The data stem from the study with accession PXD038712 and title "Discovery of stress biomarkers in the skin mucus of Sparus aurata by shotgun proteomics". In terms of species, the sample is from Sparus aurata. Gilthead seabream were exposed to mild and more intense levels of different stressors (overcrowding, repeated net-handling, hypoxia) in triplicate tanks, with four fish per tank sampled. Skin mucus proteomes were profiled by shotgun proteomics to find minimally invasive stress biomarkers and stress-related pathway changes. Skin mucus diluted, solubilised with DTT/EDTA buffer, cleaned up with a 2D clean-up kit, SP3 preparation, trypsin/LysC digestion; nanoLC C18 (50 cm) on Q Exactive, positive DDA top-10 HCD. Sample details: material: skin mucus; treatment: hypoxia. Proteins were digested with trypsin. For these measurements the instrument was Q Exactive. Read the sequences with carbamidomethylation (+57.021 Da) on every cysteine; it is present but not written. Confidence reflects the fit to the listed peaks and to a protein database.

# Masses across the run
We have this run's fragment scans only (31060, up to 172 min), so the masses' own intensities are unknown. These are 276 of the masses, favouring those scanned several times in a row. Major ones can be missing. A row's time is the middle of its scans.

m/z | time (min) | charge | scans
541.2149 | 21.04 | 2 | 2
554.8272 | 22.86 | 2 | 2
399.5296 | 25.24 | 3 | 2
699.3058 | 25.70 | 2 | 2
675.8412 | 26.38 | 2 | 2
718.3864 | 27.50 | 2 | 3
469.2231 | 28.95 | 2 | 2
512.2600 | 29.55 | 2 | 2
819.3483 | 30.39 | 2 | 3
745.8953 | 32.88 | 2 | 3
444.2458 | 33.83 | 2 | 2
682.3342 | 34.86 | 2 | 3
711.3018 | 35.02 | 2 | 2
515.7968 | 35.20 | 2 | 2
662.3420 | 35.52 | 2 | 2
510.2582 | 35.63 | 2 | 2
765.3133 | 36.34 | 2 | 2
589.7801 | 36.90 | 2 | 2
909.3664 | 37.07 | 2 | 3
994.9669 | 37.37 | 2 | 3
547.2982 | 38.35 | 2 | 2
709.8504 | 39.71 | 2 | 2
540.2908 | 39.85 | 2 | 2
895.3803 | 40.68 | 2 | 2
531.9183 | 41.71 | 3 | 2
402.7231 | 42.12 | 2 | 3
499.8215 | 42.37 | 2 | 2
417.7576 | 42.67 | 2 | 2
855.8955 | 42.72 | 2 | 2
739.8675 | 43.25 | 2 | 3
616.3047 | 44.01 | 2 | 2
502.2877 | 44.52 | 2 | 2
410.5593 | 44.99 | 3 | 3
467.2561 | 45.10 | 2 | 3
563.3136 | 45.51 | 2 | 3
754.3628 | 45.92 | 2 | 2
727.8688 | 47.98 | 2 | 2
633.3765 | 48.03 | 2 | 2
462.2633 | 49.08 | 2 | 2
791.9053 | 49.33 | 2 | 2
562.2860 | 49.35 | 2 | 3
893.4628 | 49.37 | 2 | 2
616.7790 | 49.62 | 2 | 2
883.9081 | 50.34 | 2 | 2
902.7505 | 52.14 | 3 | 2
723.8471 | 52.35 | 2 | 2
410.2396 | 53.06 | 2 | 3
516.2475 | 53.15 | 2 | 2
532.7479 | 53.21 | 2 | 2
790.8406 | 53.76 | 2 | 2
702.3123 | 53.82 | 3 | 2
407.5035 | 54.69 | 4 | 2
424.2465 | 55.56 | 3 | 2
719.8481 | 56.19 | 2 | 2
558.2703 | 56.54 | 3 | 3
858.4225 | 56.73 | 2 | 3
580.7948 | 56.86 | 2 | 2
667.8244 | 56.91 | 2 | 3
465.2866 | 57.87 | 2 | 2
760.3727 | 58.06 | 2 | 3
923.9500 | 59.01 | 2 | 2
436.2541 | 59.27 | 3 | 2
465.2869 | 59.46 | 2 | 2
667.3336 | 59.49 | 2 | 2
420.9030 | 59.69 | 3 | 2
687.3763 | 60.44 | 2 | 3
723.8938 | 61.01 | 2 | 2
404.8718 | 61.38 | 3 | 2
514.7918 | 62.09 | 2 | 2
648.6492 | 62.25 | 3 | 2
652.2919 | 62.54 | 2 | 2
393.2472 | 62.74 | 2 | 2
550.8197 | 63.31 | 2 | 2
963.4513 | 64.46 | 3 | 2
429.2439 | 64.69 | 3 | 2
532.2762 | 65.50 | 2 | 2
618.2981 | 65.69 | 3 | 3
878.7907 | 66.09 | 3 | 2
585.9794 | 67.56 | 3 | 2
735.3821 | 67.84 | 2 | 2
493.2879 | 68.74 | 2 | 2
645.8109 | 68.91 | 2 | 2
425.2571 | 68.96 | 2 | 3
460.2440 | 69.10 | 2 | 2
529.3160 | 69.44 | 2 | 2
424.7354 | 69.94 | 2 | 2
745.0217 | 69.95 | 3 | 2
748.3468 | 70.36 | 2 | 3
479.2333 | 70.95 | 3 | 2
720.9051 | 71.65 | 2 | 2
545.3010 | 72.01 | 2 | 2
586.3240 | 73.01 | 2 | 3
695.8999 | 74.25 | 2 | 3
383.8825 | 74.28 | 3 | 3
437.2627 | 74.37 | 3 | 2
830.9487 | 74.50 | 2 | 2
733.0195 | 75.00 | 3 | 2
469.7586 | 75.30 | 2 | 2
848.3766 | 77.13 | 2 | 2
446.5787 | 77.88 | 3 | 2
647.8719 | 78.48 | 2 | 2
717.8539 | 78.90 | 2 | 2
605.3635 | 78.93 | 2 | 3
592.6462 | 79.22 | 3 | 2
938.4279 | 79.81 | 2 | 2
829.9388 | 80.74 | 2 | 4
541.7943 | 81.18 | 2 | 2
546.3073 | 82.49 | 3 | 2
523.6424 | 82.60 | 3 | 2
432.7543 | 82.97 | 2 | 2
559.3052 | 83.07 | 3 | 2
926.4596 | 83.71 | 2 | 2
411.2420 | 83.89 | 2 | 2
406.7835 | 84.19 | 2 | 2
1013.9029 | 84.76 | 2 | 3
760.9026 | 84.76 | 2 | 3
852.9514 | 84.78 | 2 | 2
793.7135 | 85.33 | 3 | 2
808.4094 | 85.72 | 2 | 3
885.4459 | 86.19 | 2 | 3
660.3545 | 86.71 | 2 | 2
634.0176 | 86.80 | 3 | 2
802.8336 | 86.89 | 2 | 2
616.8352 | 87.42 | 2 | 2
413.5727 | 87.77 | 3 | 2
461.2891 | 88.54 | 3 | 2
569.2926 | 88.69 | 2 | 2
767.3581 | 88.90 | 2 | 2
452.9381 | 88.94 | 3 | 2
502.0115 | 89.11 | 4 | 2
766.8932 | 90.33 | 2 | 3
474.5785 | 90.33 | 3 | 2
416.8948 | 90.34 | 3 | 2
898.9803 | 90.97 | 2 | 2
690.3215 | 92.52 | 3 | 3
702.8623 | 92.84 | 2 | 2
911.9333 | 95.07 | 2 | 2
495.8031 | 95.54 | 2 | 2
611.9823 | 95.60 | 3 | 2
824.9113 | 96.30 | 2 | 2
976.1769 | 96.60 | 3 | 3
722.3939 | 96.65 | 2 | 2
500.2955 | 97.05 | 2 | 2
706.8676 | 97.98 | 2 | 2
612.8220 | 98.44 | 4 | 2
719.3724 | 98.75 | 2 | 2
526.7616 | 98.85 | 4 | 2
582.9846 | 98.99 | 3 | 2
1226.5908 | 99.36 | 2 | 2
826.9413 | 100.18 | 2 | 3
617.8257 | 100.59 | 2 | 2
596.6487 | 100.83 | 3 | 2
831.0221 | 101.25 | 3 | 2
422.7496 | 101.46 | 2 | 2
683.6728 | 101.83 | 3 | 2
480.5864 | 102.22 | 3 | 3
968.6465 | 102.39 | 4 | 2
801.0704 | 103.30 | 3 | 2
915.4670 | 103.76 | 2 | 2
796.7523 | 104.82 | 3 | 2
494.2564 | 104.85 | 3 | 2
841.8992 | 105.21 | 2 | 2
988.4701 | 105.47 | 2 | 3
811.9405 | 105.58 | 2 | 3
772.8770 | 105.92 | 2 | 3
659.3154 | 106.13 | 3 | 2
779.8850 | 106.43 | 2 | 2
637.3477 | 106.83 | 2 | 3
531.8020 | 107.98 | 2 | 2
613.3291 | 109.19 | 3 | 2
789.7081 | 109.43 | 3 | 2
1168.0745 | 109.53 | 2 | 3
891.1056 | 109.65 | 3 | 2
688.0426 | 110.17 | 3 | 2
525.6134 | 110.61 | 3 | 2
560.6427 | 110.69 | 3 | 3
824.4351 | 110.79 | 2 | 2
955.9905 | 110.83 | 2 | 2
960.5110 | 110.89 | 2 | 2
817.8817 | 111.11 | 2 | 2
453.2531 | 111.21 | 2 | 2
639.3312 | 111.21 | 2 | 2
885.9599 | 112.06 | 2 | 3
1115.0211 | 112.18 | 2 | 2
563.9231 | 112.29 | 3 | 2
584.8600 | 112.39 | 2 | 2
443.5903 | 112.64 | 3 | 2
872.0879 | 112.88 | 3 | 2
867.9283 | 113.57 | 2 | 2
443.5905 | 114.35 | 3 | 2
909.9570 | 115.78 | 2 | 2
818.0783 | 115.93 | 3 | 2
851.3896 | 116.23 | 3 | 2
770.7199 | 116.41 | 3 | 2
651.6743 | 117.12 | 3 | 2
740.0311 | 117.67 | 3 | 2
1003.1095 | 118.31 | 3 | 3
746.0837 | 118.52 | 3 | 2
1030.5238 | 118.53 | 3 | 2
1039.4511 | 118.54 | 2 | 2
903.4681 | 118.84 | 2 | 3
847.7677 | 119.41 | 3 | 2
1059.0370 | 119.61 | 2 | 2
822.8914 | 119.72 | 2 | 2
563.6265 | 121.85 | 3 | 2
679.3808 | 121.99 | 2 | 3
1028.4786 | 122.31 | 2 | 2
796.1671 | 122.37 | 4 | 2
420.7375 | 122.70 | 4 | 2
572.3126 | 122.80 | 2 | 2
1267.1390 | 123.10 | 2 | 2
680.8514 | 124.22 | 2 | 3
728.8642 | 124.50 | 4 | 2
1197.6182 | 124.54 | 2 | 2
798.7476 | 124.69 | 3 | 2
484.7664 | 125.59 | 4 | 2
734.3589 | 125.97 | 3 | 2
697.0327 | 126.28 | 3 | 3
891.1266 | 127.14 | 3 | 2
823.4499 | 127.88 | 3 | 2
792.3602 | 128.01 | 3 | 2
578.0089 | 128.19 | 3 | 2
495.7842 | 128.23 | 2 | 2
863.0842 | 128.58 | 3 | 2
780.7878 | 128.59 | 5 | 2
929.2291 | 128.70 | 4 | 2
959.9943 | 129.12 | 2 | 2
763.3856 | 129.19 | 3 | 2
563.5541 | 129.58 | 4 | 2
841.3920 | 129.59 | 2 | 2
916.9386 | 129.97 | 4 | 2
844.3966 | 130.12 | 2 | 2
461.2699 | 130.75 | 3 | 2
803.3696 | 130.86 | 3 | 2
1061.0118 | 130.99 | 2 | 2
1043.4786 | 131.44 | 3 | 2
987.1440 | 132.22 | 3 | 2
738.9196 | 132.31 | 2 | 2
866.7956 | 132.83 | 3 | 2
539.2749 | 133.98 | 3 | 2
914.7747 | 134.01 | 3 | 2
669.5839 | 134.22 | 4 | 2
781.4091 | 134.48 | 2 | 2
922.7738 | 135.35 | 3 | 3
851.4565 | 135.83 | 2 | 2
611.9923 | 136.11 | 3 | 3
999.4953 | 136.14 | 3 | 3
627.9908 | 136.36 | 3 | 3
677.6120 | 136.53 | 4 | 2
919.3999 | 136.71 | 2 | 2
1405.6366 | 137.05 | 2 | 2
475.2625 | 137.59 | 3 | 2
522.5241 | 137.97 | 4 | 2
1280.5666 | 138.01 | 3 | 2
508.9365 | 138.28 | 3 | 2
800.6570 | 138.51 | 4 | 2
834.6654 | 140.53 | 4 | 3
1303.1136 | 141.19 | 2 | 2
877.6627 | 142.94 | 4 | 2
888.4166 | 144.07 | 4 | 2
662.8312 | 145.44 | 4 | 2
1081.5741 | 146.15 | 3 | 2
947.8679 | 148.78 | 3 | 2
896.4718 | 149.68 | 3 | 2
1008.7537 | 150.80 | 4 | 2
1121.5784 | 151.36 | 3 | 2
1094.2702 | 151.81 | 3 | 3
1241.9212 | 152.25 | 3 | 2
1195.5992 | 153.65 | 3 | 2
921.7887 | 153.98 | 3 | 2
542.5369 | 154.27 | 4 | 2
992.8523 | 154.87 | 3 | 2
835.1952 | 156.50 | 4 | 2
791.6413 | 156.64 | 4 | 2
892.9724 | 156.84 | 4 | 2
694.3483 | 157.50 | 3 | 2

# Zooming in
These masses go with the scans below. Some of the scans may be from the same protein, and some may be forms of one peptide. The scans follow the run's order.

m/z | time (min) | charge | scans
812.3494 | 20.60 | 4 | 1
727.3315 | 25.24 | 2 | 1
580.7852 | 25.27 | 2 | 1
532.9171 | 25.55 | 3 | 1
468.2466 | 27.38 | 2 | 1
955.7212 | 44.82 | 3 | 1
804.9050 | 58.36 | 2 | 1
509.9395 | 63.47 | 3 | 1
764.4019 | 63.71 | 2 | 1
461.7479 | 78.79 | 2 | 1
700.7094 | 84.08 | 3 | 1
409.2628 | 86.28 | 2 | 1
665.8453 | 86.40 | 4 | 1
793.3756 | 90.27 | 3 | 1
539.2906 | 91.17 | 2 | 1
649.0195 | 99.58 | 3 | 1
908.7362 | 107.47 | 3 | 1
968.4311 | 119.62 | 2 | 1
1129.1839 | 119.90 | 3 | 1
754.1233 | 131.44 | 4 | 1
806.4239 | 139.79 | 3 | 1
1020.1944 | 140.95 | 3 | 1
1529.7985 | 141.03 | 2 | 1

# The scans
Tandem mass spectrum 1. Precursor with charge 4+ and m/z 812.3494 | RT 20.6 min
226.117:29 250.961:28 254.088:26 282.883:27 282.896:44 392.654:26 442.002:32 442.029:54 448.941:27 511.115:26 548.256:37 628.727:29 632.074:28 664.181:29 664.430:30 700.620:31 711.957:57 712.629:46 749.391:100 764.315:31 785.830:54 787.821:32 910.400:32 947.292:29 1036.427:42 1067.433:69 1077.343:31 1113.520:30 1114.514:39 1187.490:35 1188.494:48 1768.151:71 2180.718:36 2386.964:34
Peak labels: b10-H2O²⁺ at 548.256 | y20³⁺ at 711.957 | y20²⁺ at 1067.433 | b10 at 1113.520 | b10 iso1 at 1114.514 | y12 at 1187.490 | y12 iso1 at 1188.494
Peptide matches: {"KQPEAEQQSSPQEQSM[Oxidation]ETSSGADGGHDQEK": 0.60}
Protein: tRNA (adenine(58)-N(1))-methyltransferase non-catalytic subunit TRM6 (TRMT6, A0A671U5F9), if the peptide is right

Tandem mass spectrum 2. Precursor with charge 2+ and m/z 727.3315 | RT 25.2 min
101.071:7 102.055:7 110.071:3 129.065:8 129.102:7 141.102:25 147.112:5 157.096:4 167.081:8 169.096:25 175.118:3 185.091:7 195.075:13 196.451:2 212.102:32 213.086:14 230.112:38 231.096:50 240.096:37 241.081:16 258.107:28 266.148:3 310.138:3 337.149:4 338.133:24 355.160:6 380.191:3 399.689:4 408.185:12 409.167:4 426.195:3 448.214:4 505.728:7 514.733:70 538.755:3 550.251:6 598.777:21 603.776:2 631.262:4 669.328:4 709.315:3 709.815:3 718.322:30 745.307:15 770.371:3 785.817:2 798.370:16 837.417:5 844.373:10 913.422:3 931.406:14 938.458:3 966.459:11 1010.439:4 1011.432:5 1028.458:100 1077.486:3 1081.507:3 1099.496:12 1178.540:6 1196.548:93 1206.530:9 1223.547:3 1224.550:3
Peak labels: immonium Q at 101.071 | a1 at 102.055 | y1-H2O at 129.102 | PA-CO internal at 141.102 | y1 at 147.112 | PA internal at 169.096 | a2 at 230.112 | b2-H2O at 240.096 | b2-NH3 at 241.081 | b2 at 258.107 | b3-H2O at 337.149 | b3-NH3 at 338.133 | b3 at 355.160 | b4-H2O at 408.185 | b4-NH3 at 409.167 | b4 at 426.195 | y8-H2O²⁺ at 505.728 | y8²⁺ at 514.733 | y9²⁺ at 550.251 | y10²⁺ at 598.777 | p-H2O²⁺ at 718.322 | y8-NH3 at 1011.432 | y8 at 1028.458 | y9 at 1099.496 | y10-H2O at 1178.540 | y10 at 1196.548
Peptide matches: {"EQPAM[Oxidation]CTM[Oxidation]RIGK": 0.90}
Protein: Vacuolar protein sorting 13 homolog D (VPS13D, A0A671WBX4)

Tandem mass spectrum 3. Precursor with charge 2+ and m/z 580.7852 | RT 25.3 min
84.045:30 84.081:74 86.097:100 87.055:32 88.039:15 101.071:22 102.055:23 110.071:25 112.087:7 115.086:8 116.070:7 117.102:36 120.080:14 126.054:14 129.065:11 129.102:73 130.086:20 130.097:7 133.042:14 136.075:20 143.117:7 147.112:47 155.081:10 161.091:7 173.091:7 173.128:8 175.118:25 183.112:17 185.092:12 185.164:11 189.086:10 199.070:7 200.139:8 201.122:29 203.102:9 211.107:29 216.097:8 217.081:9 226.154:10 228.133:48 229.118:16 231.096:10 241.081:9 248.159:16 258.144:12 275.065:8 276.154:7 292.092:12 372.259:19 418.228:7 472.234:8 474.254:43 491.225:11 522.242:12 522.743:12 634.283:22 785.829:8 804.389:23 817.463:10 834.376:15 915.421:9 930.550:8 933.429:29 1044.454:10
Peak labels: immonium E-H2O at 84.045 | immonium K-NH3 at 84.081 | immonium L/I at 86.097 | immonium Q at 101.071 | immonium E at 102.055 | y1-H2O at 129.102 | y1-NH3 at 130.086 | immonium C(cam) at 133.042 | y1 at 147.112 | a2 at 200.139 | b2-NH3 at 211.107 | b2 at 228.133 | y2 at 248.159 | y4 at 474.254 | y9-H2O²⁺ at 522.242 | y9-H2O²⁺ iso1 at 522.743 | y5 at 634.283 | y7 at 804.389 | y8-H2O at 915.421 | y8 at 933.429 | y9-NH3 at 1044.454
Peptide matches: {"VQEGLCPETK": 0.99}
Protein: Selenocysteine-specific elongation factor (EEFSEC, A0A671W3T7)

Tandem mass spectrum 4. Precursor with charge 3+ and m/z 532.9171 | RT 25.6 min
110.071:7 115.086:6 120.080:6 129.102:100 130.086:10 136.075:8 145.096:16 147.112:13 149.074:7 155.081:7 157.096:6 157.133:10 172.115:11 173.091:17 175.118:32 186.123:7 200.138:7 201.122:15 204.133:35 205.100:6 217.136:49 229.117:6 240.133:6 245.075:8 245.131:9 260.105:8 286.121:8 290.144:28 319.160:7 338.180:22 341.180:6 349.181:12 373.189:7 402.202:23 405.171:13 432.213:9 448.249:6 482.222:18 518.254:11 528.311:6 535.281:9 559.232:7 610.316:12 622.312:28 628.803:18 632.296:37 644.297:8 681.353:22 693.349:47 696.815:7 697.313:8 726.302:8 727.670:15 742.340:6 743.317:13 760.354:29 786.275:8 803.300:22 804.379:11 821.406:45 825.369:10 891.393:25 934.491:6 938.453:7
Peak labels: y1-H2O at 129.102 | y1-NH3 at 130.086 | immonium Y at 136.075 | y1 at 147.112 | y2-H2O at 186.123 | y2 at 204.133 | b2-H2O at 240.133 | y3 at 319.160 | y6²⁺ at 341.180 | y4 at 482.222 | b5 at 559.232 | y5 at 610.316 | y6 at 681.353 | b12²⁺ at 697.313 | y13-NH3²⁺ at 726.302 | b7-NH3 at 786.275 | b7 at 803.300
Peptide matches: {"KEDADEDIAKYDGK": 0.99}
Protein: Calnexin (CANX, A0A671UDM8)
Probable second peptide in the scan: MLQASSVSSR, 2+, precursor 533.27. Ions: y1 at 175.118 | b2 at 245.131 | y3 at 349.181 | b3 at 373.189 | y4 at 448.249 | y5 at 535.281 | y6 at 622.312 | y7 at 693.349 | y8 at 821.406 | y9 at 934.491

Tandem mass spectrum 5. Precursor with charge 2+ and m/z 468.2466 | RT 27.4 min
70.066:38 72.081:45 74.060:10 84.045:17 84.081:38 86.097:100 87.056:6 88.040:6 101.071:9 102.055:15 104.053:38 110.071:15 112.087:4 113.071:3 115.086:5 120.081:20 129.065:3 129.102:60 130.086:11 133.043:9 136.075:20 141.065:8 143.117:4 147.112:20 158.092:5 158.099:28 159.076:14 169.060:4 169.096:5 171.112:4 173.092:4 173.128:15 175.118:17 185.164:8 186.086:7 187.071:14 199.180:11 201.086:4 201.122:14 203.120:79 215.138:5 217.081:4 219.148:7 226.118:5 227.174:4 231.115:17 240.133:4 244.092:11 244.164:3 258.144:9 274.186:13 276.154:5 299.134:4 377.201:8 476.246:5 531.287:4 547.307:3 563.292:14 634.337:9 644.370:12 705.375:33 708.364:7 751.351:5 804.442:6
Peak labels: immonium V at 72.081 | immonium T at 74.060 | immonium E-H2O at 84.045 | immonium K-NH3 at 84.081 | immonium L/I at 86.097 | immonium E at 102.055 | immonium M at 104.053 | y1-H2O at 129.102 | y1-NH3 at 130.086 | AS-H2O internal at 141.065 | VA-CO internal at 143.117 | y1 at 147.112 | AS internal at 159.076 | VA internal at 171.112 | a2 at 203.120 | LT internal at 215.138 | b2 at 231.115 | y2-H2O at 258.144 | y2 at 276.154 | y3 at 377.201 | y5 at 547.307 | y6 at 634.337 | y7 at 705.375 | y8 at 804.442
Peptide matches: {"MVASGLTEK": 0.99}
Protein: ATP-binding cassette sub-family F member 2 (ABCF2, A0A671YEQ8)

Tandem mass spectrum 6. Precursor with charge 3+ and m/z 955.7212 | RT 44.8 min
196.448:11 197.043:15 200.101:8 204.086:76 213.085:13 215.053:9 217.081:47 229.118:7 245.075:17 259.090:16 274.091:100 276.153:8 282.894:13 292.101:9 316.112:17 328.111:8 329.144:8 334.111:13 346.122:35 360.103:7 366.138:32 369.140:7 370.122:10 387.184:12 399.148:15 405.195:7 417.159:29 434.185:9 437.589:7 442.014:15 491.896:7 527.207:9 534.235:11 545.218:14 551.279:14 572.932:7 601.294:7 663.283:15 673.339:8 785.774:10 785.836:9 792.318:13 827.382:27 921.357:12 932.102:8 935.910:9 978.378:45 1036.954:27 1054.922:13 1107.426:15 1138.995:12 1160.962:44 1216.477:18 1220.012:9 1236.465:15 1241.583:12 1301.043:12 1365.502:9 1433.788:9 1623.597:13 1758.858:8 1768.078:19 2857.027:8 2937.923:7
Peak labels: b2 at 217.081 | y2 at 276.153 | DEA internal at 316.112 | b3-H2O at 328.111 | EAQ internal at 329.144 | b3 at 346.122 | y3-H2O at 387.184 | b4-H2O at 399.148 | y3 at 405.195 | b4 at 417.159 | b5-H2O at 527.207 | y4 at 534.235 | b5 at 545.218 | y5 at 663.283 | y6 at 792.318 | y7 at 921.357 | y8 at 978.378 | y17²⁺ at 1054.922 | y9 at 1107.426 | y19²⁺ at 1160.962 | y20-NH3²⁺ at 1216.477 | y10 at 1236.465 | y11 at 1365.502 | y13 at 1623.597
Peptide matches: {"TDEAQPDVKEEEEEEEGEEEEEEK": 0.99}
Protein: Calnexin (CANX, A0A671UDM8)

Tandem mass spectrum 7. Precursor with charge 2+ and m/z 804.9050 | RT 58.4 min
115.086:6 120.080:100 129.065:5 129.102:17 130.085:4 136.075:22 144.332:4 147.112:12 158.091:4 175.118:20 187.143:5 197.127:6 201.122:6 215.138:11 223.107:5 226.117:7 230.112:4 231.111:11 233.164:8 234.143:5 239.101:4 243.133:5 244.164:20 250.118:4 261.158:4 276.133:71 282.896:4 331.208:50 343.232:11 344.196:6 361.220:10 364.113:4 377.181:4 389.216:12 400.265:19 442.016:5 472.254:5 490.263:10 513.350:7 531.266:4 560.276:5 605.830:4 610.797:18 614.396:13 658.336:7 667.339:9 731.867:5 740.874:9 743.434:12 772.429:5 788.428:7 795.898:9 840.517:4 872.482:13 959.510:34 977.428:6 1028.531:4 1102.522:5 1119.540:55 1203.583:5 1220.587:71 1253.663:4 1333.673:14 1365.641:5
Peak labels: immonium F at 120.080 | b2 at 129.065 | y1-H2O at 129.102 | y1-NH3 at 130.085 | y1 at 147.112 | LT-CO internal at 187.143 | LT-H2O internal at 197.127 | LT internal at 215.138 | FL-CO internal at 233.164 | y2 at 244.164 | FL internal at 261.158 | b3 at 276.133 | a4 at 361.220 | b4 at 389.216 | y3 at 400.265 | b5-H2O at 472.254 | b5 at 490.263 | y4 at 513.350 | y9²⁺ at 560.276 | y10²⁺ at 610.797 | y5 at 614.396 | y11-H2O²⁺ at 658.336 | y11²⁺ at 667.339 | y12-H2O²⁺ at 731.867 | y12²⁺ at 740.874 | y6 at 743.434 | p-H2O²⁺ at 795.898 | y7 at 872.482 | y8 at 959.510 | y9-NH3 at 1102.522 | y9 at 1119.540 | y10 at 1220.587 | y11 at 1333.673 | b12 at 1365.641
Peptide matches: {"GAFLTCSEETIRPK": 0.99}
Protein: AIG1-type G domain-containing protein (A0A671UBE0)

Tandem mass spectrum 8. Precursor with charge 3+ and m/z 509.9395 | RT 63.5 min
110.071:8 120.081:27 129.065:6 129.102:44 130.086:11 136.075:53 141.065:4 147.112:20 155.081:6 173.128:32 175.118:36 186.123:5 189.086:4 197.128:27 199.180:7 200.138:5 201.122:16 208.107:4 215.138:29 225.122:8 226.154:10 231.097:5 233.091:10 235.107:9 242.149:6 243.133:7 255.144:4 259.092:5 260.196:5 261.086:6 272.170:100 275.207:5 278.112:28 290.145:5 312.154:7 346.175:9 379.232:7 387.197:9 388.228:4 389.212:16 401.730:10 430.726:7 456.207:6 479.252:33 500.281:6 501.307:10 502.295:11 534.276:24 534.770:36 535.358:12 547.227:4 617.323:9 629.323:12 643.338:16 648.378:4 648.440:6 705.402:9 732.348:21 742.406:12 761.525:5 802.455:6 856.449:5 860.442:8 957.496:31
Peak labels: y1 at 175.118 | a2 at 215.138 | b2-H2O at 225.122 | b2 at 243.133 | y2 at 290.145 | b3-H2O at 312.154 | y3 at 389.212 | y7²⁺ at 430.726 | PKDD internal at 456.207 | y8²⁺ at 479.252 | y4 at 502.295 | y9-H2O²⁺ at 534.276 | y9-NH3²⁺ at 534.770 | y5 at 617.323 | y11²⁺ at 643.338 | y6 at 732.348 | y7 at 860.442 | y8 at 957.496
Peptide matches: {"ELSLQPKDDIVDR": 0.99}
Protein: Glycine--tRNA ligase (GARS1, A0A671WEN4)

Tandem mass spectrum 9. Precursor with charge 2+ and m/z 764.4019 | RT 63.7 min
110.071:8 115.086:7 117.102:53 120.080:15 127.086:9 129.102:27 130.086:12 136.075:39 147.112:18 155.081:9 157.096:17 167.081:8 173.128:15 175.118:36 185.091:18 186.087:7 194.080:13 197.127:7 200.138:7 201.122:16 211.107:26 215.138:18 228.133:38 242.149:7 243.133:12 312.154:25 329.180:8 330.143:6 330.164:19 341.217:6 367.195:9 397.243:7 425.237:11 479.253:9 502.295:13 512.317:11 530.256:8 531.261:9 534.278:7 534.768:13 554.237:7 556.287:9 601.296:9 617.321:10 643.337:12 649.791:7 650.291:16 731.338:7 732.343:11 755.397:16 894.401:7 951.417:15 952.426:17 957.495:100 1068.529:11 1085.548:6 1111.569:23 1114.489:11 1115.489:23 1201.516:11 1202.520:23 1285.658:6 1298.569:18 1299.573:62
Same neutral mass as scan 8, in a different charge state and at about the same time. Recurring here: scan 8's b2, y1, y4, y5, y6, y8, y8²⁺ and y11²⁺.
Peak labels: y1 at 175.118 | a2 at 215.138 | b2 at 243.133 | b3-H2O at 312.154 | SLQ internal at 329.180 | b3 at 330.164 | b4-H2O at 425.237 | y8²⁺ at 479.253 | y4 at 502.295 | y9-H2O²⁺ at 534.278 | y9-NH3²⁺ at 534.768 | y5 at 617.321 | y11²⁺ at 643.337 | y6 at 732.343 | p-H2O²⁺ at 755.397 | y8 at 957.495 | y9-NH3 at 1068.529 | y9 at 1085.548 | y11 at 1285.658
Peptide matches: {"ELSLQPKDDIVDR": 0.99}
Protein: Glycine--tRNA ligase (GARS1, A0A671WEN4)

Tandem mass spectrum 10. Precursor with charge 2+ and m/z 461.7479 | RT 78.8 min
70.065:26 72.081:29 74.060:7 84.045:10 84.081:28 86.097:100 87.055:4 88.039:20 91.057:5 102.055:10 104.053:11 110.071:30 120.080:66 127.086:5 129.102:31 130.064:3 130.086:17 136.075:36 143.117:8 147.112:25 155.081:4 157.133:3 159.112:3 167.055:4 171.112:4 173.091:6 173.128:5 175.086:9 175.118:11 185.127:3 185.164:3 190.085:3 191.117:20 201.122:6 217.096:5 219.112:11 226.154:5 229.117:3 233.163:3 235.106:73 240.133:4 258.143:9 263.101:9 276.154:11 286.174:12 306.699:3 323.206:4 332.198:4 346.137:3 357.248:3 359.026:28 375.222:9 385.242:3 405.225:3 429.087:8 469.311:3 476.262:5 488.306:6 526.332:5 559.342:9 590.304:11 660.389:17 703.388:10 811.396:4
Peak labels: immonium V at 72.081 | immonium T at 74.060 | immonium E-H2O at 84.045 | immonium K-NH3 at 84.081 | immonium L/I at 86.097 | a1 at 88.039 | immonium E at 102.055 | immonium F at 120.080 | y1-H2O at 129.102 | y1-NH3 at 130.086 | y1 at 147.112 | TA-H2O internal at 155.081 | AL-CO internal at 157.133 | TA internal at 173.091 | AL internal at 185.127 | VE-CO internal at 201.122 | VE internal at 229.117 | a2 at 235.106 | y2-H2O at 258.143 | b2 at 263.101 | y2 at 276.154 | TAL internal at 286.174 | b3-H2O at 346.137 | y3 at 375.222 | TALV internal at 385.242 | y4 at 488.306 | y5 at 559.342 | y6 at 660.389
Peptide matches: {"DFTALVEK": 0.99}
Protein: AIG1-type G domain-containing protein (A0A671UBE0)

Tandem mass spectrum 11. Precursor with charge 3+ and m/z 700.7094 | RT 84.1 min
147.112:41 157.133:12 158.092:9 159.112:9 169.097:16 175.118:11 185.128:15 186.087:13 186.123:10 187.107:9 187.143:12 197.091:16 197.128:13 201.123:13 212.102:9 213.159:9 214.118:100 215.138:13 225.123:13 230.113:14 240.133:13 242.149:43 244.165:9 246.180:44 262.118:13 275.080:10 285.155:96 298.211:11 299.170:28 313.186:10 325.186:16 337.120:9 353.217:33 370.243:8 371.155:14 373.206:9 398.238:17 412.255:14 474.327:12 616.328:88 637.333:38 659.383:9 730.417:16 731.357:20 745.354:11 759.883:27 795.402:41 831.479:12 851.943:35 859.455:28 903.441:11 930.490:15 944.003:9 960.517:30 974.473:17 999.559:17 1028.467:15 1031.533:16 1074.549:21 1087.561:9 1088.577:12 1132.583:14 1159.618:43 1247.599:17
Peak labels: y1 at 147.112 | AL-CO internal at 157.133 | NA-CO internal at 158.092 | AL internal at 185.128 | NA internal at 186.087 | a2 at 186.123 | TL-CO internal at 187.143 | b2-NH3 at 197.091 | TL-H2O internal at 197.128 | AGT-H2O internal at 212.102 | b2 at 214.118 | TL internal at 215.138 | AGT internal at 230.113 | LAG internal at 242.149 | y2 at 246.180 | b3 at 285.155 | ALL internal at 298.211 | NAL internal at 299.170 | a4 at 370.243 | DPSA internal at 371.155 | b4 at 398.238 | NALL internal at 412.255 | y6 at 616.328 | y7 at 731.357 | y15²⁺ at 759.883 | y16²⁺ at 795.402 | y17²⁺ at 851.943 | y8 at 859.455 | y9 at 930.490 | y19²⁺ at 944.003 | y10 at 1031.533 | y11 at 1132.583 | y12 at 1247.599
Peptide matches: {"VNALLAGTLDTTAKDPSADVK": 0.99}
Protein: tRNA (adenine(58)-N(1))-methyltransferase non-catalytic subunit TRM6 (TRMT6, A0A671U5F9)

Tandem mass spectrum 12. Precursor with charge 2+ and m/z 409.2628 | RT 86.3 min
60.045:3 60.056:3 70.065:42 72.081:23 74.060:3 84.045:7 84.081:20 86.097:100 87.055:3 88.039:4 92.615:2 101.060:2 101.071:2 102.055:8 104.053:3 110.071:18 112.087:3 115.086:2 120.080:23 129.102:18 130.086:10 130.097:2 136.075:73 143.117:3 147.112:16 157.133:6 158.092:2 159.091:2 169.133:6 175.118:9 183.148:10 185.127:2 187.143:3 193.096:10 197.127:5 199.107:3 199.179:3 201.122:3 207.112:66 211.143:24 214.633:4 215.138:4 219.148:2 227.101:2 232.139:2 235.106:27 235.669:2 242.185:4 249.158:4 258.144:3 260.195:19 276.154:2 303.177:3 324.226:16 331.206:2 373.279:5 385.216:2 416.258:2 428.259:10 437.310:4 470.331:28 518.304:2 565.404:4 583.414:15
Peak labels: immonium P at 70.065 | immonium K-NH3 at 84.081 | immonium L/I at 86.097 | y1-H2O at 129.102 | y1-NH3 at 130.086 | immonium Y at 136.075 | y1 at 147.112 | LP-CO internal at 183.148 | a2 at 207.112 | LP internal at 211.143 | b2 at 235.106 | y4²⁺ at 235.669 | y2-H2O at 242.185 | y2 at 260.195 | LPL internal at 324.226 | y3 at 373.279 | LPLL internal at 437.310 | y4 at 470.331 | y5 at 583.414
Peptide matches: {"AYLPLLK": 0.98}
Protein: Si:dkey-12e7.4 (LOC115587188, A0A671VSH9)

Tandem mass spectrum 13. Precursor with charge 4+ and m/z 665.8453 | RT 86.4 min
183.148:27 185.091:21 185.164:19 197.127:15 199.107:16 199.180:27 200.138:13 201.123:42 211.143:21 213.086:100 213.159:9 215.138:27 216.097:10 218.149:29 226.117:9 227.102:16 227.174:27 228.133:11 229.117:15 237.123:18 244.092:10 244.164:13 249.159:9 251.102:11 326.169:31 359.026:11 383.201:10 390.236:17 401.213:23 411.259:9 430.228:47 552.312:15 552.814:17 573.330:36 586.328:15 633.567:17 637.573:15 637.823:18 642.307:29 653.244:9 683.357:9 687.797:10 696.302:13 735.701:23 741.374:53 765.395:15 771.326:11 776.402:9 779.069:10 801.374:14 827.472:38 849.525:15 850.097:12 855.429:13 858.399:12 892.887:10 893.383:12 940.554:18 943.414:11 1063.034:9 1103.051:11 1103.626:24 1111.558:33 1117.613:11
Peak labels: a2 at 183.148 | b2 at 211.143 | b3 at 326.169 | y3-H2O at 383.201 | y3 at 401.213 | y23⁴⁺ at 637.573 | y23⁴⁺ iso1 at 637.823 | y20³⁺ at 741.374 | y21³⁺ at 779.069 | y7 at 858.399 | y19²⁺ at 1063.034 | y20-NH3²⁺ at 1103.051 | y20²⁺ at 1111.558
Peptide matches: {"LPDIPGVTRPLKPESSDNTNQPER": 0.90}
Protein: Eukaryotic translation initiation factor 4E binding protein 1 (LOC115592884, A0A671XAN8)

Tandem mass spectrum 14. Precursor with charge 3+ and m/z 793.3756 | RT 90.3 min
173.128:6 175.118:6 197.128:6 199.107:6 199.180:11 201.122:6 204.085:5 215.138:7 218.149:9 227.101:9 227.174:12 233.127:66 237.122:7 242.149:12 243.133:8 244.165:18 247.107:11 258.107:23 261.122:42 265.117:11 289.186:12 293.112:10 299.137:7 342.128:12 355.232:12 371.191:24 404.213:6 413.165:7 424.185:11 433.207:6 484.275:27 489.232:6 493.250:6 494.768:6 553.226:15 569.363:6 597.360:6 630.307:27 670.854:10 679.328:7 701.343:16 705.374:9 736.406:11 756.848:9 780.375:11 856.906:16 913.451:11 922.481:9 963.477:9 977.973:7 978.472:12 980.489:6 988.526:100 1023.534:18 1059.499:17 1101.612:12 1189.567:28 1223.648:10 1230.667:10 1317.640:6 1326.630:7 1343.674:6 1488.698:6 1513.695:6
Peak labels: y2-NH3 at 201.122 | y2 at 218.149 | a2 at 233.127 | DAA internal at 258.107 | b2 at 261.122 | y3 at 289.186 | PED internal at 342.128 | y4 at 404.213 | APED internal at 413.165 | b3 at 424.185 | PEYV internal at 489.232 | b4 at 553.226 | y6 at 630.307 | y7 at 701.343 | y14²⁺ at 756.848 | y16²⁺ at 856.906 | y17²⁺ at 913.451 | y9 at 963.477 | y18²⁺ at 977.973 | y18²⁺ iso1 at 978.472 | y19²⁺ at 1059.499 | y12 at 1326.630
Peptide matches: {"PYYEITVGEHPEYVAPEDAAK": 0.99}
Protein: Heat shock protein 14 (HSPA14, A0A671WJS2)

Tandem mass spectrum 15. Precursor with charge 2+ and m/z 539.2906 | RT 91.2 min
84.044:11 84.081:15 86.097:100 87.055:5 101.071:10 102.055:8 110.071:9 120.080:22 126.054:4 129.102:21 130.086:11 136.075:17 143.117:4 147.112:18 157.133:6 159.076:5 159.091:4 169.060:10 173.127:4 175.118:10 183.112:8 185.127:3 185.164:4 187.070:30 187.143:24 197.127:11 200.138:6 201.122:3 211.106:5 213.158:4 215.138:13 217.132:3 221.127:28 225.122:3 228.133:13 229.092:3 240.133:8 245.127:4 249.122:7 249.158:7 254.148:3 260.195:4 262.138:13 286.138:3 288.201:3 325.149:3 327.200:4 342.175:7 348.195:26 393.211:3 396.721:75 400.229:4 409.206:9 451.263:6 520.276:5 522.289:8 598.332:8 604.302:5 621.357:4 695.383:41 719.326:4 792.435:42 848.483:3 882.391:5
Peak labels: immonium E-H2O at 84.044 | immonium L/I at 86.097 | a1 at 102.055 | immonium F at 120.080 | immonium Y at 136.075 | a2 at 159.076 | b2-H2O at 169.060 | y1 at 175.118 | b2 at 187.070 | VP internal at 197.127 | PF-CO internal at 217.132 | PF internal at 245.127 | GVP internal at 254.148 | b3 at 286.138 | y2 at 288.201 | y5²⁺ at 348.195 | y6²⁺ at 396.721 | y3 at 451.263 | y4 at 598.332 | y5 at 695.383 | y6 at 792.435
Peptide matches: {"EGVPPFYIR": 0.99}
Protein: Eukaryotic translation initiation factor 3 subunit C (EIF3C, A0A671YKL5)
Probable second peptide in the scan: LNNLVLFDK, 2+, precursor 538.31. Ions: y1 at 147.112 | b2 at 228.133 | y2 at 262.138 | b3 at 342.175 | y3 at 409.206 | y4 at 522.289 | y5 at 621.357 | y7 at 848.483

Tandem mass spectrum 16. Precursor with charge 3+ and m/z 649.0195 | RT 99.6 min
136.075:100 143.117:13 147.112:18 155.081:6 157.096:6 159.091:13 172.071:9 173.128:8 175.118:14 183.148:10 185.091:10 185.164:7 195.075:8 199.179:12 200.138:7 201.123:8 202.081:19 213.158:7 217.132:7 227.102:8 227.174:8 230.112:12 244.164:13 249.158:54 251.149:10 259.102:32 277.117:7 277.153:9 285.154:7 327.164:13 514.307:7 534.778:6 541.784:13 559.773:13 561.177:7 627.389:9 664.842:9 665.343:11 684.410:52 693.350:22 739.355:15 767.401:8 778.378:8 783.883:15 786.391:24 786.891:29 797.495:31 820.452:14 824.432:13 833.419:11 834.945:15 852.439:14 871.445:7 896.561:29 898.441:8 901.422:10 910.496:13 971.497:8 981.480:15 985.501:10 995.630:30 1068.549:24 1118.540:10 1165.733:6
Peak labels: immonium Y at 136.075 | y1 at 147.112 | y2 at 244.164 | a2 at 249.158 | b2 at 277.153 | GIN internal at 285.154 | y4 at 514.307 | y5 at 627.389 | y6 at 684.410 | y7 at 797.495 | y16²⁺ at 834.945 | y8 at 896.561 | y9 at 995.630 | y11 at 1165.733
Peptide matches: {"YLDGEDSGIVVIGINRPK": 0.99}
Protein: AU RNA binding protein/enoyl-CoA hydratase (AUH, A0A671Y2S1)
Probable second peptide in the scan: SNGIWGPIHELGHNQQR, 3+, precursor 648.33. Ions: y1 at 175.118 | b2 at 202.081 | b3 at 259.102 | y6 at 739.355 | y7 at 852.439 | y8 at 981.480 | y9 at 1118.540

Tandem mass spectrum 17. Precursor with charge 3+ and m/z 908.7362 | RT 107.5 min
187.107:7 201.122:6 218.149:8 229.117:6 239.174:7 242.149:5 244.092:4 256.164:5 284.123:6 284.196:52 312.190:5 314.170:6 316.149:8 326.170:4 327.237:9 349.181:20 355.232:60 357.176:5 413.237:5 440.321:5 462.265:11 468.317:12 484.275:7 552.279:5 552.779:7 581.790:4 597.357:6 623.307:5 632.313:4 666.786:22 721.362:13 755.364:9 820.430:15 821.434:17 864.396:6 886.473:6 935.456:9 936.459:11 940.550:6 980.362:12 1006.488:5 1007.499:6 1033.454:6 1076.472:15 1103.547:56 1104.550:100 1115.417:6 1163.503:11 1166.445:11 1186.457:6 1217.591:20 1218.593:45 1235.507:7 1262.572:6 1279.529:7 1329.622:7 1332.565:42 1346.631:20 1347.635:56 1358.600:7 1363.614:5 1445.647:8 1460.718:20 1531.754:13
Peak labels: y2-NH3 at 201.122 | y2 at 218.149 | b4-NH3²⁺ at 244.092 | y12²⁺ at 666.786 | y7 at 755.364 | y15-NH3²⁺ at 864.396 | b8 at 980.362 | y9 at 1033.454 | b9 at 1166.445 | y11 at 1235.507 | b10 at 1279.529 | y12 at 1332.565 | y13 at 1445.647
Peptide matches: {"MDKEETMDWILPSDYDHAEAEAK": 0.90}
Protein: Calumenin a (CALU, A0A671UDV4)
Probable second peptide in the scan: AIVAIENPADVCVISSR, 2+, precursor 907.48. Ions: b3 at 284.196 | y3 at 349.181 | b4 at 355.232 | y4 at 462.265 | b5 at 468.317 | b6 at 597.357 | y6 at 721.362 | y7 at 820.430 | y8 at 935.456 | y9 at 1006.488 | y10 at 1103.547 | y11 at 1217.591 | y12 at 1346.631

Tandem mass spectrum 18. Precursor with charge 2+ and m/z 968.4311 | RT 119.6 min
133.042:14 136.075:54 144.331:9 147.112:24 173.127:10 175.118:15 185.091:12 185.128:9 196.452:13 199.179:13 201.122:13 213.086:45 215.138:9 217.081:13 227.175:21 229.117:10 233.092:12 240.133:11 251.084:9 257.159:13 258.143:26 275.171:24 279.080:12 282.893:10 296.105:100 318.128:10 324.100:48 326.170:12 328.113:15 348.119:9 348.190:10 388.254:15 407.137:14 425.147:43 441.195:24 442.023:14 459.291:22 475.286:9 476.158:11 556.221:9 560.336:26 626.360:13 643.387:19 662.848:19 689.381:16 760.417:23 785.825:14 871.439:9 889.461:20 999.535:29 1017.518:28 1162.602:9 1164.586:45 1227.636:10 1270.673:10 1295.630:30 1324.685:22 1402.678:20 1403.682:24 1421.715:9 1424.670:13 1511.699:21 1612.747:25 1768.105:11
Peak labels: a1 at 133.042 | immonium Y at 136.075 | y1 at 147.112 | AI internal at 185.128 | SE internal at 217.081 | y2-H2O at 257.159 | y2-NH3 at 258.143 | y2 at 275.171 | a2 at 296.105 | TSE internal at 318.128 | b2 at 324.100 | SEM internal at 348.119 | y3 at 388.254 | b3-H2O at 407.137 | b3 at 425.147 | y4 at 459.291 | y5 at 560.336 | y6 at 689.381 | y7 at 760.417 | y8 at 889.461 | y9 at 1017.518 | y10 at 1164.586 | y11 at 1295.630 | y12 at 1424.670 | y13 at 1511.699 | y14 at 1612.747
Peptide matches: {"CYTSEMFQEAETAIQK": 0.99}
Protein: AIG1-type G domain-containing protein (A0A671UBE0)

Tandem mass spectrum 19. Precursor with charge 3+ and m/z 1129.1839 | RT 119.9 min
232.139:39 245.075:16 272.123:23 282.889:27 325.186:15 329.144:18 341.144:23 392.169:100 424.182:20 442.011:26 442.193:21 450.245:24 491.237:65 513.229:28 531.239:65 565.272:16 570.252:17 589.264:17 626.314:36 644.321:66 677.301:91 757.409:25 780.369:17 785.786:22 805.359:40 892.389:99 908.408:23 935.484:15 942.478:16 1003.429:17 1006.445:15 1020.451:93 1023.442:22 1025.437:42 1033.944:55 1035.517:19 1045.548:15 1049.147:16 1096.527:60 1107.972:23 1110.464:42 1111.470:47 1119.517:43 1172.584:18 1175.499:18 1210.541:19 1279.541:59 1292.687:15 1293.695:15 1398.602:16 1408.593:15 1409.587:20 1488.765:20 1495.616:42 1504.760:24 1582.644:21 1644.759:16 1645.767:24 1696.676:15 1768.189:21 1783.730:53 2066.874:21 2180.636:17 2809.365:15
Peak labels: y2 at 232.139 | AAE internal at 272.123 | y3 at 392.169 | b5-H2O at 442.193 | y4 at 491.237 | b6-H2O at 513.229 | b6 at 531.239 | b7-H2O at 626.314 | b7 at 644.321 | y6 at 677.301 | b8 at 757.409 | y7 at 805.359 | y8 at 892.389 | b10 at 942.478 | y9-NH3 at 1003.429 | y9 at 1020.451 | y19-NH3²⁺ at 1025.437 | y19²⁺ at 1033.944 | y10 at 1119.517 | b12 at 1172.584 | y11 at 1279.541 | y12 at 1408.593 | y12 iso1 at 1409.587 | y13 at 1495.616 | y14 at 1582.644 | y15 at 1696.676 | y16 at 1783.730 | y19 at 2066.874
Peptide matches: {"TSAAEAILGQTEFPSVSNSSECVQSQGEVCGR": 0.99}
Protein: AIG1-type G domain-containing protein (A0A671UBE0)
Probable second peptide in the scan: QTETQPCDDPVQAELDDETVSDEDVDAGFR, 3+, precursor 1127.81. Ions: y4 at 450.245 | y5 at 565.272 | y8 at 908.408 | y10 at 1110.464

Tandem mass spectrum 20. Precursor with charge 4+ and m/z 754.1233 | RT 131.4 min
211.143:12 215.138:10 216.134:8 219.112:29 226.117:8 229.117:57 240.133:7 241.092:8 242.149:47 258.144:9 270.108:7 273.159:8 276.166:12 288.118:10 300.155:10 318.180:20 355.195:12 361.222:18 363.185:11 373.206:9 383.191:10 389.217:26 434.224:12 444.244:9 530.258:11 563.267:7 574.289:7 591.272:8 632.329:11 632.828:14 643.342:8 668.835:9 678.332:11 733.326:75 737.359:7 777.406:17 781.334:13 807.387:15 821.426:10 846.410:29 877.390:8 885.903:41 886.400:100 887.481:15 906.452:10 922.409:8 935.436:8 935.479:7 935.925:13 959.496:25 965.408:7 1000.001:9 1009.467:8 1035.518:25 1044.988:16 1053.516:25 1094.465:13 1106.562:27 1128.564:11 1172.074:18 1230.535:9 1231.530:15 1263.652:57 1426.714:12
Peak labels: b2 at 229.117 | GSL-H2O internal at 240.133 | GSL internal at 258.144 | b3 at 300.155 | KYP internal at 389.217 | VESK internal at 444.244 | y11²⁺ at 632.329 | y11²⁺ iso1 at 632.828 | y7 at 777.406 | y14²⁺ at 821.426 | y8 at 906.452 | y16²⁺ at 935.479 | y17²⁺ at 1000.001 | y18²⁺ at 1035.518 | y9 at 1053.516 | y19²⁺ at 1128.564 | y20²⁺ at 1172.074 | y11 at 1263.652 | y12 at 1426.714
Peptide matches: {"DLANGSLSWAEVESKYPIFEGQETSKK": 0.99}
Protein: Glycine--tRNA ligase (GARS1, A0A671WEN4)

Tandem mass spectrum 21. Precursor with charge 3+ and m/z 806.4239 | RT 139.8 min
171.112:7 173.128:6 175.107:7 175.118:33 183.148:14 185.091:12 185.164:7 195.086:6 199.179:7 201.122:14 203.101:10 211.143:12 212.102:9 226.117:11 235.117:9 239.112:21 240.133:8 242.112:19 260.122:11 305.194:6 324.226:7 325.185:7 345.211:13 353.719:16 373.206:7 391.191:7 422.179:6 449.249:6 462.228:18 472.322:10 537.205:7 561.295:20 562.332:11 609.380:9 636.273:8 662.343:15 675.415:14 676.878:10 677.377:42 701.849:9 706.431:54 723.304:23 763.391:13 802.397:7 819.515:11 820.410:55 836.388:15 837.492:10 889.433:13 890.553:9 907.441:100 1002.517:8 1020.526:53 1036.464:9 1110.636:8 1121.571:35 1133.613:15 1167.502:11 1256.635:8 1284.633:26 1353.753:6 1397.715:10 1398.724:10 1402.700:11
Peak labels: VA internal at 171.112 | LS-CO internal at 173.128 | TT-CO internal at 175.107 | y1 at 175.118 | PL-CO internal at 183.148 | TT-H2O internal at 185.091 | LS internal at 201.122 | TT internal at 203.101 | PL internal at 211.143 | HP internal at 235.117 | b2 at 239.112 | GTT-H2O internal at 242.112 | GTT internal at 260.122 | PLL internal at 324.226 | TTVA internal at 373.206 | y3 at 391.191 | b4 at 449.249 | y4 at 462.228 | y5 at 561.295 | b5 at 562.332 | y6 at 662.343 | b6 at 675.415 | y7 at 763.391 | y8-H2O at 802.397 | y8 at 820.410 | y9-H2O at 889.433 | y9 at 907.441 | y10-H2O at 1002.517 | y10 at 1020.526 | b12 at 1121.571 | y11 at 1133.613 | a13 at 1256.635 | b13 at 1284.633 | b14 at 1397.715 | b14 iso1 at 1398.724
Peptide matches: {"THPLLLMSGGGGYLLSGTTVATDR": 0.99}
Protein: tRNA (adenine(58)-N(1))-methyltransferase non-catalytic subunit TRM6 (TRMT6, A0A671U5F9)

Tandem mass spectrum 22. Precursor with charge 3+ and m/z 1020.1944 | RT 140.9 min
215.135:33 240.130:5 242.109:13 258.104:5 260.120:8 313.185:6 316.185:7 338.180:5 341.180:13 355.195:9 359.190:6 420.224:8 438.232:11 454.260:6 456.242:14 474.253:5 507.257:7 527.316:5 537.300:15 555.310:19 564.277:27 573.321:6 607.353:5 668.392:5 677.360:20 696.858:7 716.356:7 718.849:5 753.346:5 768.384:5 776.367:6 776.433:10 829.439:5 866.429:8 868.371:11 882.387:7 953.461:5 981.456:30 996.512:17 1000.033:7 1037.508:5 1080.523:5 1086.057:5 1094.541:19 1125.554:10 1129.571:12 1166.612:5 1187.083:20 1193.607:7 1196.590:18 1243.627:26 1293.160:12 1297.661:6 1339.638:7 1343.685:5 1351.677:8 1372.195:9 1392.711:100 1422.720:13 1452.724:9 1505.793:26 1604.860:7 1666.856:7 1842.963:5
Peak labels: b2 at 215.135 | b3 at 316.185 | VTH internal at 338.180 | b4-H2O at 355.195 | TGTV internal at 359.190 | y3 at 420.224 | b5-H2O at 456.242 | b5 at 474.253 | y4 at 507.257 | b6-H2O at 555.310 | y5 at 564.277 | b6 at 573.321 | b7-H2O at 668.392 | y6 at 677.360 | y13²⁺ at 696.858 | b15-H2O²⁺ at 718.849 | b16-H2O²⁺ at 768.384 | y7 at 776.433 | y9 at 996.512 | y19²⁺ at 1000.033 | y21²⁺ at 1086.057 | y10 at 1125.554 | y22²⁺ at 1129.571 | y23²⁺ at 1187.083 | y11 at 1196.590 | y24²⁺ at 1243.627 | y25²⁺ at 1293.160 | y26²⁺ at 1343.685 | y27²⁺ at 1372.195 | y13 at 1392.711 | y28²⁺ at 1422.720 | y14 at 1505.793 | y15 at 1604.860 | b17 at 1666.856 | y17 at 1842.963
Peptide matches: {"TLTGTVIDSGDGVTHVIPVAEGYVIGSCIK": 0.99}
Protein: Uncharacterized protein (LOC115576991, A0A671WX96)

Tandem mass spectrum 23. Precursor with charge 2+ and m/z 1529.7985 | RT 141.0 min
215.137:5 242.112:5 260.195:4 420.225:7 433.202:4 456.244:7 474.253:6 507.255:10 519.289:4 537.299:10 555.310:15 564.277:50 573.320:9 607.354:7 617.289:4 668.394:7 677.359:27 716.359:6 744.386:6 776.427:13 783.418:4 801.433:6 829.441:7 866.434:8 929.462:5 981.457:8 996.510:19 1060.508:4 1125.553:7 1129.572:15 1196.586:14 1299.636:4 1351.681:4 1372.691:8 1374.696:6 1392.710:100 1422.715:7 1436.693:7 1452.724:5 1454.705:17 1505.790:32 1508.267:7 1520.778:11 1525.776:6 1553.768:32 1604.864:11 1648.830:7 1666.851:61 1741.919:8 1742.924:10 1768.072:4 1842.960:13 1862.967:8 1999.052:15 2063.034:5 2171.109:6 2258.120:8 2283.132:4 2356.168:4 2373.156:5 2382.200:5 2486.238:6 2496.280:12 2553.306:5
Same neutral mass as scan 22, at another charge and at about the same time. Recurring here: scan 22's y10, y11, y13, y14, y15, y17, y22²⁺ and y28²⁺.
Peak labels: b2 at 215.137 | y2 at 260.195 | y3 at 420.225 | b5-H2O at 456.244 | b5 at 474.253 | y4 at 507.255 | b6-H2O at 555.310 | y5 at 564.277 | b6 at 573.320 | PVAEGY internal at 617.289 | b7-H2O at 668.394 | y6 at 677.359 | y7 at 776.427 | b8-H2O at 783.418 | b8 at 801.433 | y9 at 996.510 | b11 at 1060.508 | y10 at 1125.553 | y22²⁺ at 1129.572 | y11 at 1196.586 | b14-H2O at 1299.636 | y13-H2O at 1374.696 | y13 at 1392.710 | y28²⁺ at 1422.715 | b15-H2O at 1436.693 | b15 at 1454.705 | y14 at 1505.790 | p-H2O²⁺ at 1520.778 | a16 at 1525.776 | b16 at 1553.768 | y15 at 1604.864 | b17-H2O at 1648.830 | b17 at 1666.851 | y16 at 1741.919 | y16 iso1 at 1742.924 | y17 at 1842.960 | b19 at 1862.967 | y19 at 1999.052 | b21 at 2063.034 | y21 at 2171.109 | y22 at 2258.120 | b23 at 2283.132 | y23 at 2373.156 | b24 at 2382.200 | y24 at 2486.238
Peptide matches: {"TLTGTVIDSGDGVTHVIPVAEGYVIGSCIK": 0.99}
Protein: Uncharacterized protein (LOC115576991, A0A671WX96)

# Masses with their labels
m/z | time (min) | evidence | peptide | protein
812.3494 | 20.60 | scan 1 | KQPEAEQQSSPQEQSM[Oxidation]ETSSGADGGHDQEK (uncertain) | TRMT6, if the peptide is right
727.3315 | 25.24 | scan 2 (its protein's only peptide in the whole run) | EQPAM[Oxidation]CTM[Oxidation]RIGK | VPS13D (rests on one peptide)
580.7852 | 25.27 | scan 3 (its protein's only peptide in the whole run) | VQEGLCPETK | EEFSEC (rests on one peptide)
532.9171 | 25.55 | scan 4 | KEDADEDIAKYDGK | CANX
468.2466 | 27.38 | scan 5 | MVASGLTEK | ABCF2
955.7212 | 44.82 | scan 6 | TDEAQPDVKEEEEEEEGEEEEEEK | CANX
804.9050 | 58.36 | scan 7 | GAFLTCSEETIRPK | AIG1-type G domain-containing protein (A0A671UBE0)
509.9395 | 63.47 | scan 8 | ELSLQPKDDIVDR | GARS1
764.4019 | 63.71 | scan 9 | ELSLQPKDDIVDR | GARS1
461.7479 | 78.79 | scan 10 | DFTALVEK | AIG1-type G domain-containing protein (A0A671UBE0)
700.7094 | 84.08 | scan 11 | VNALLAGTLDTTAKDPSADVK | TRMT6
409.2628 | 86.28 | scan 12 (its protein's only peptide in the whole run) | AYLPLLK | Si:dkey-12e7.4 (A0A671VSH9) (rests on one peptide)
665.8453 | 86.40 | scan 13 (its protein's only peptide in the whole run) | LPDIPGVTRPLKPESSDNTNQPER | Eukaryotic translation initiation factor 4E binding protein 1 (A0A671XAN8) (rests on one peptide)
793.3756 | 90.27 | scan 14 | PYYEITVGEHPEYVAPEDAAK | HSPA14
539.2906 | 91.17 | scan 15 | EGVPPFYIR | EIF3C
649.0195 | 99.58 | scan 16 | YLDGEDSGIVVIGINRPK | AUH
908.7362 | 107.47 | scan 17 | MDKEETMDWILPSDYDHAEAEAK | CALU
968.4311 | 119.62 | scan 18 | CYTSEMFQEAETAIQK | AIG1-type G domain-containing protein (A0A671UBE0)
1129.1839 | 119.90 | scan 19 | TSAAEAILGQTEFPSVSNSSECVQSQGEVCGR | AIG1-type G domain-containing protein (A0A671UBE0)
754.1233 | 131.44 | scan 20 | DLANGSLSWAEVESKYPIFEGQETSKK | GARS1
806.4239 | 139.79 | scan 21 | THPLLLMSGGGGYLLSGTTVATDR | TRMT6
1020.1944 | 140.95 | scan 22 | TLTGTVIDSGDGVTHVIPVAEGYVIGSCIK | Uncharacterized protein (A0A671WX96)
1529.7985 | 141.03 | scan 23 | TLTGTVIDSGDGVTHVIPVAEGYVIGSCIK | Uncharacterized protein (A0A671WX96)

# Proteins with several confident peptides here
- Scans 4 and 6: 2 peptides of Calnexin (CANX, A0A671UDM8). These scans cover residues 110-123 and 540-563 of its 611 residues.
- Scans 7, 10, 18 and 19: 4 peptides of AIG1-type G domain-containing protein (A0A671UBE0). These scans cover residues 245-258, 279-310, 680-695 and 924-931 of its 998 residues.
- Scans 8, 9 and 20: 2 peptides of Glycine--tRNA ligase (GARS1, A0A671WEN4). These scans cover residues 118-130 and 717-743 of its 748 residues.
- Scans 11 and 21: 2 peptides of tRNA (adenine(58)-N(1))-methyltransferase non-catalytic subunit TRM6 (TRMT6, A0A671U5F9). These scans cover residues 255-275 and 423-446 of its 470 residues. Scan 1 may belong here too.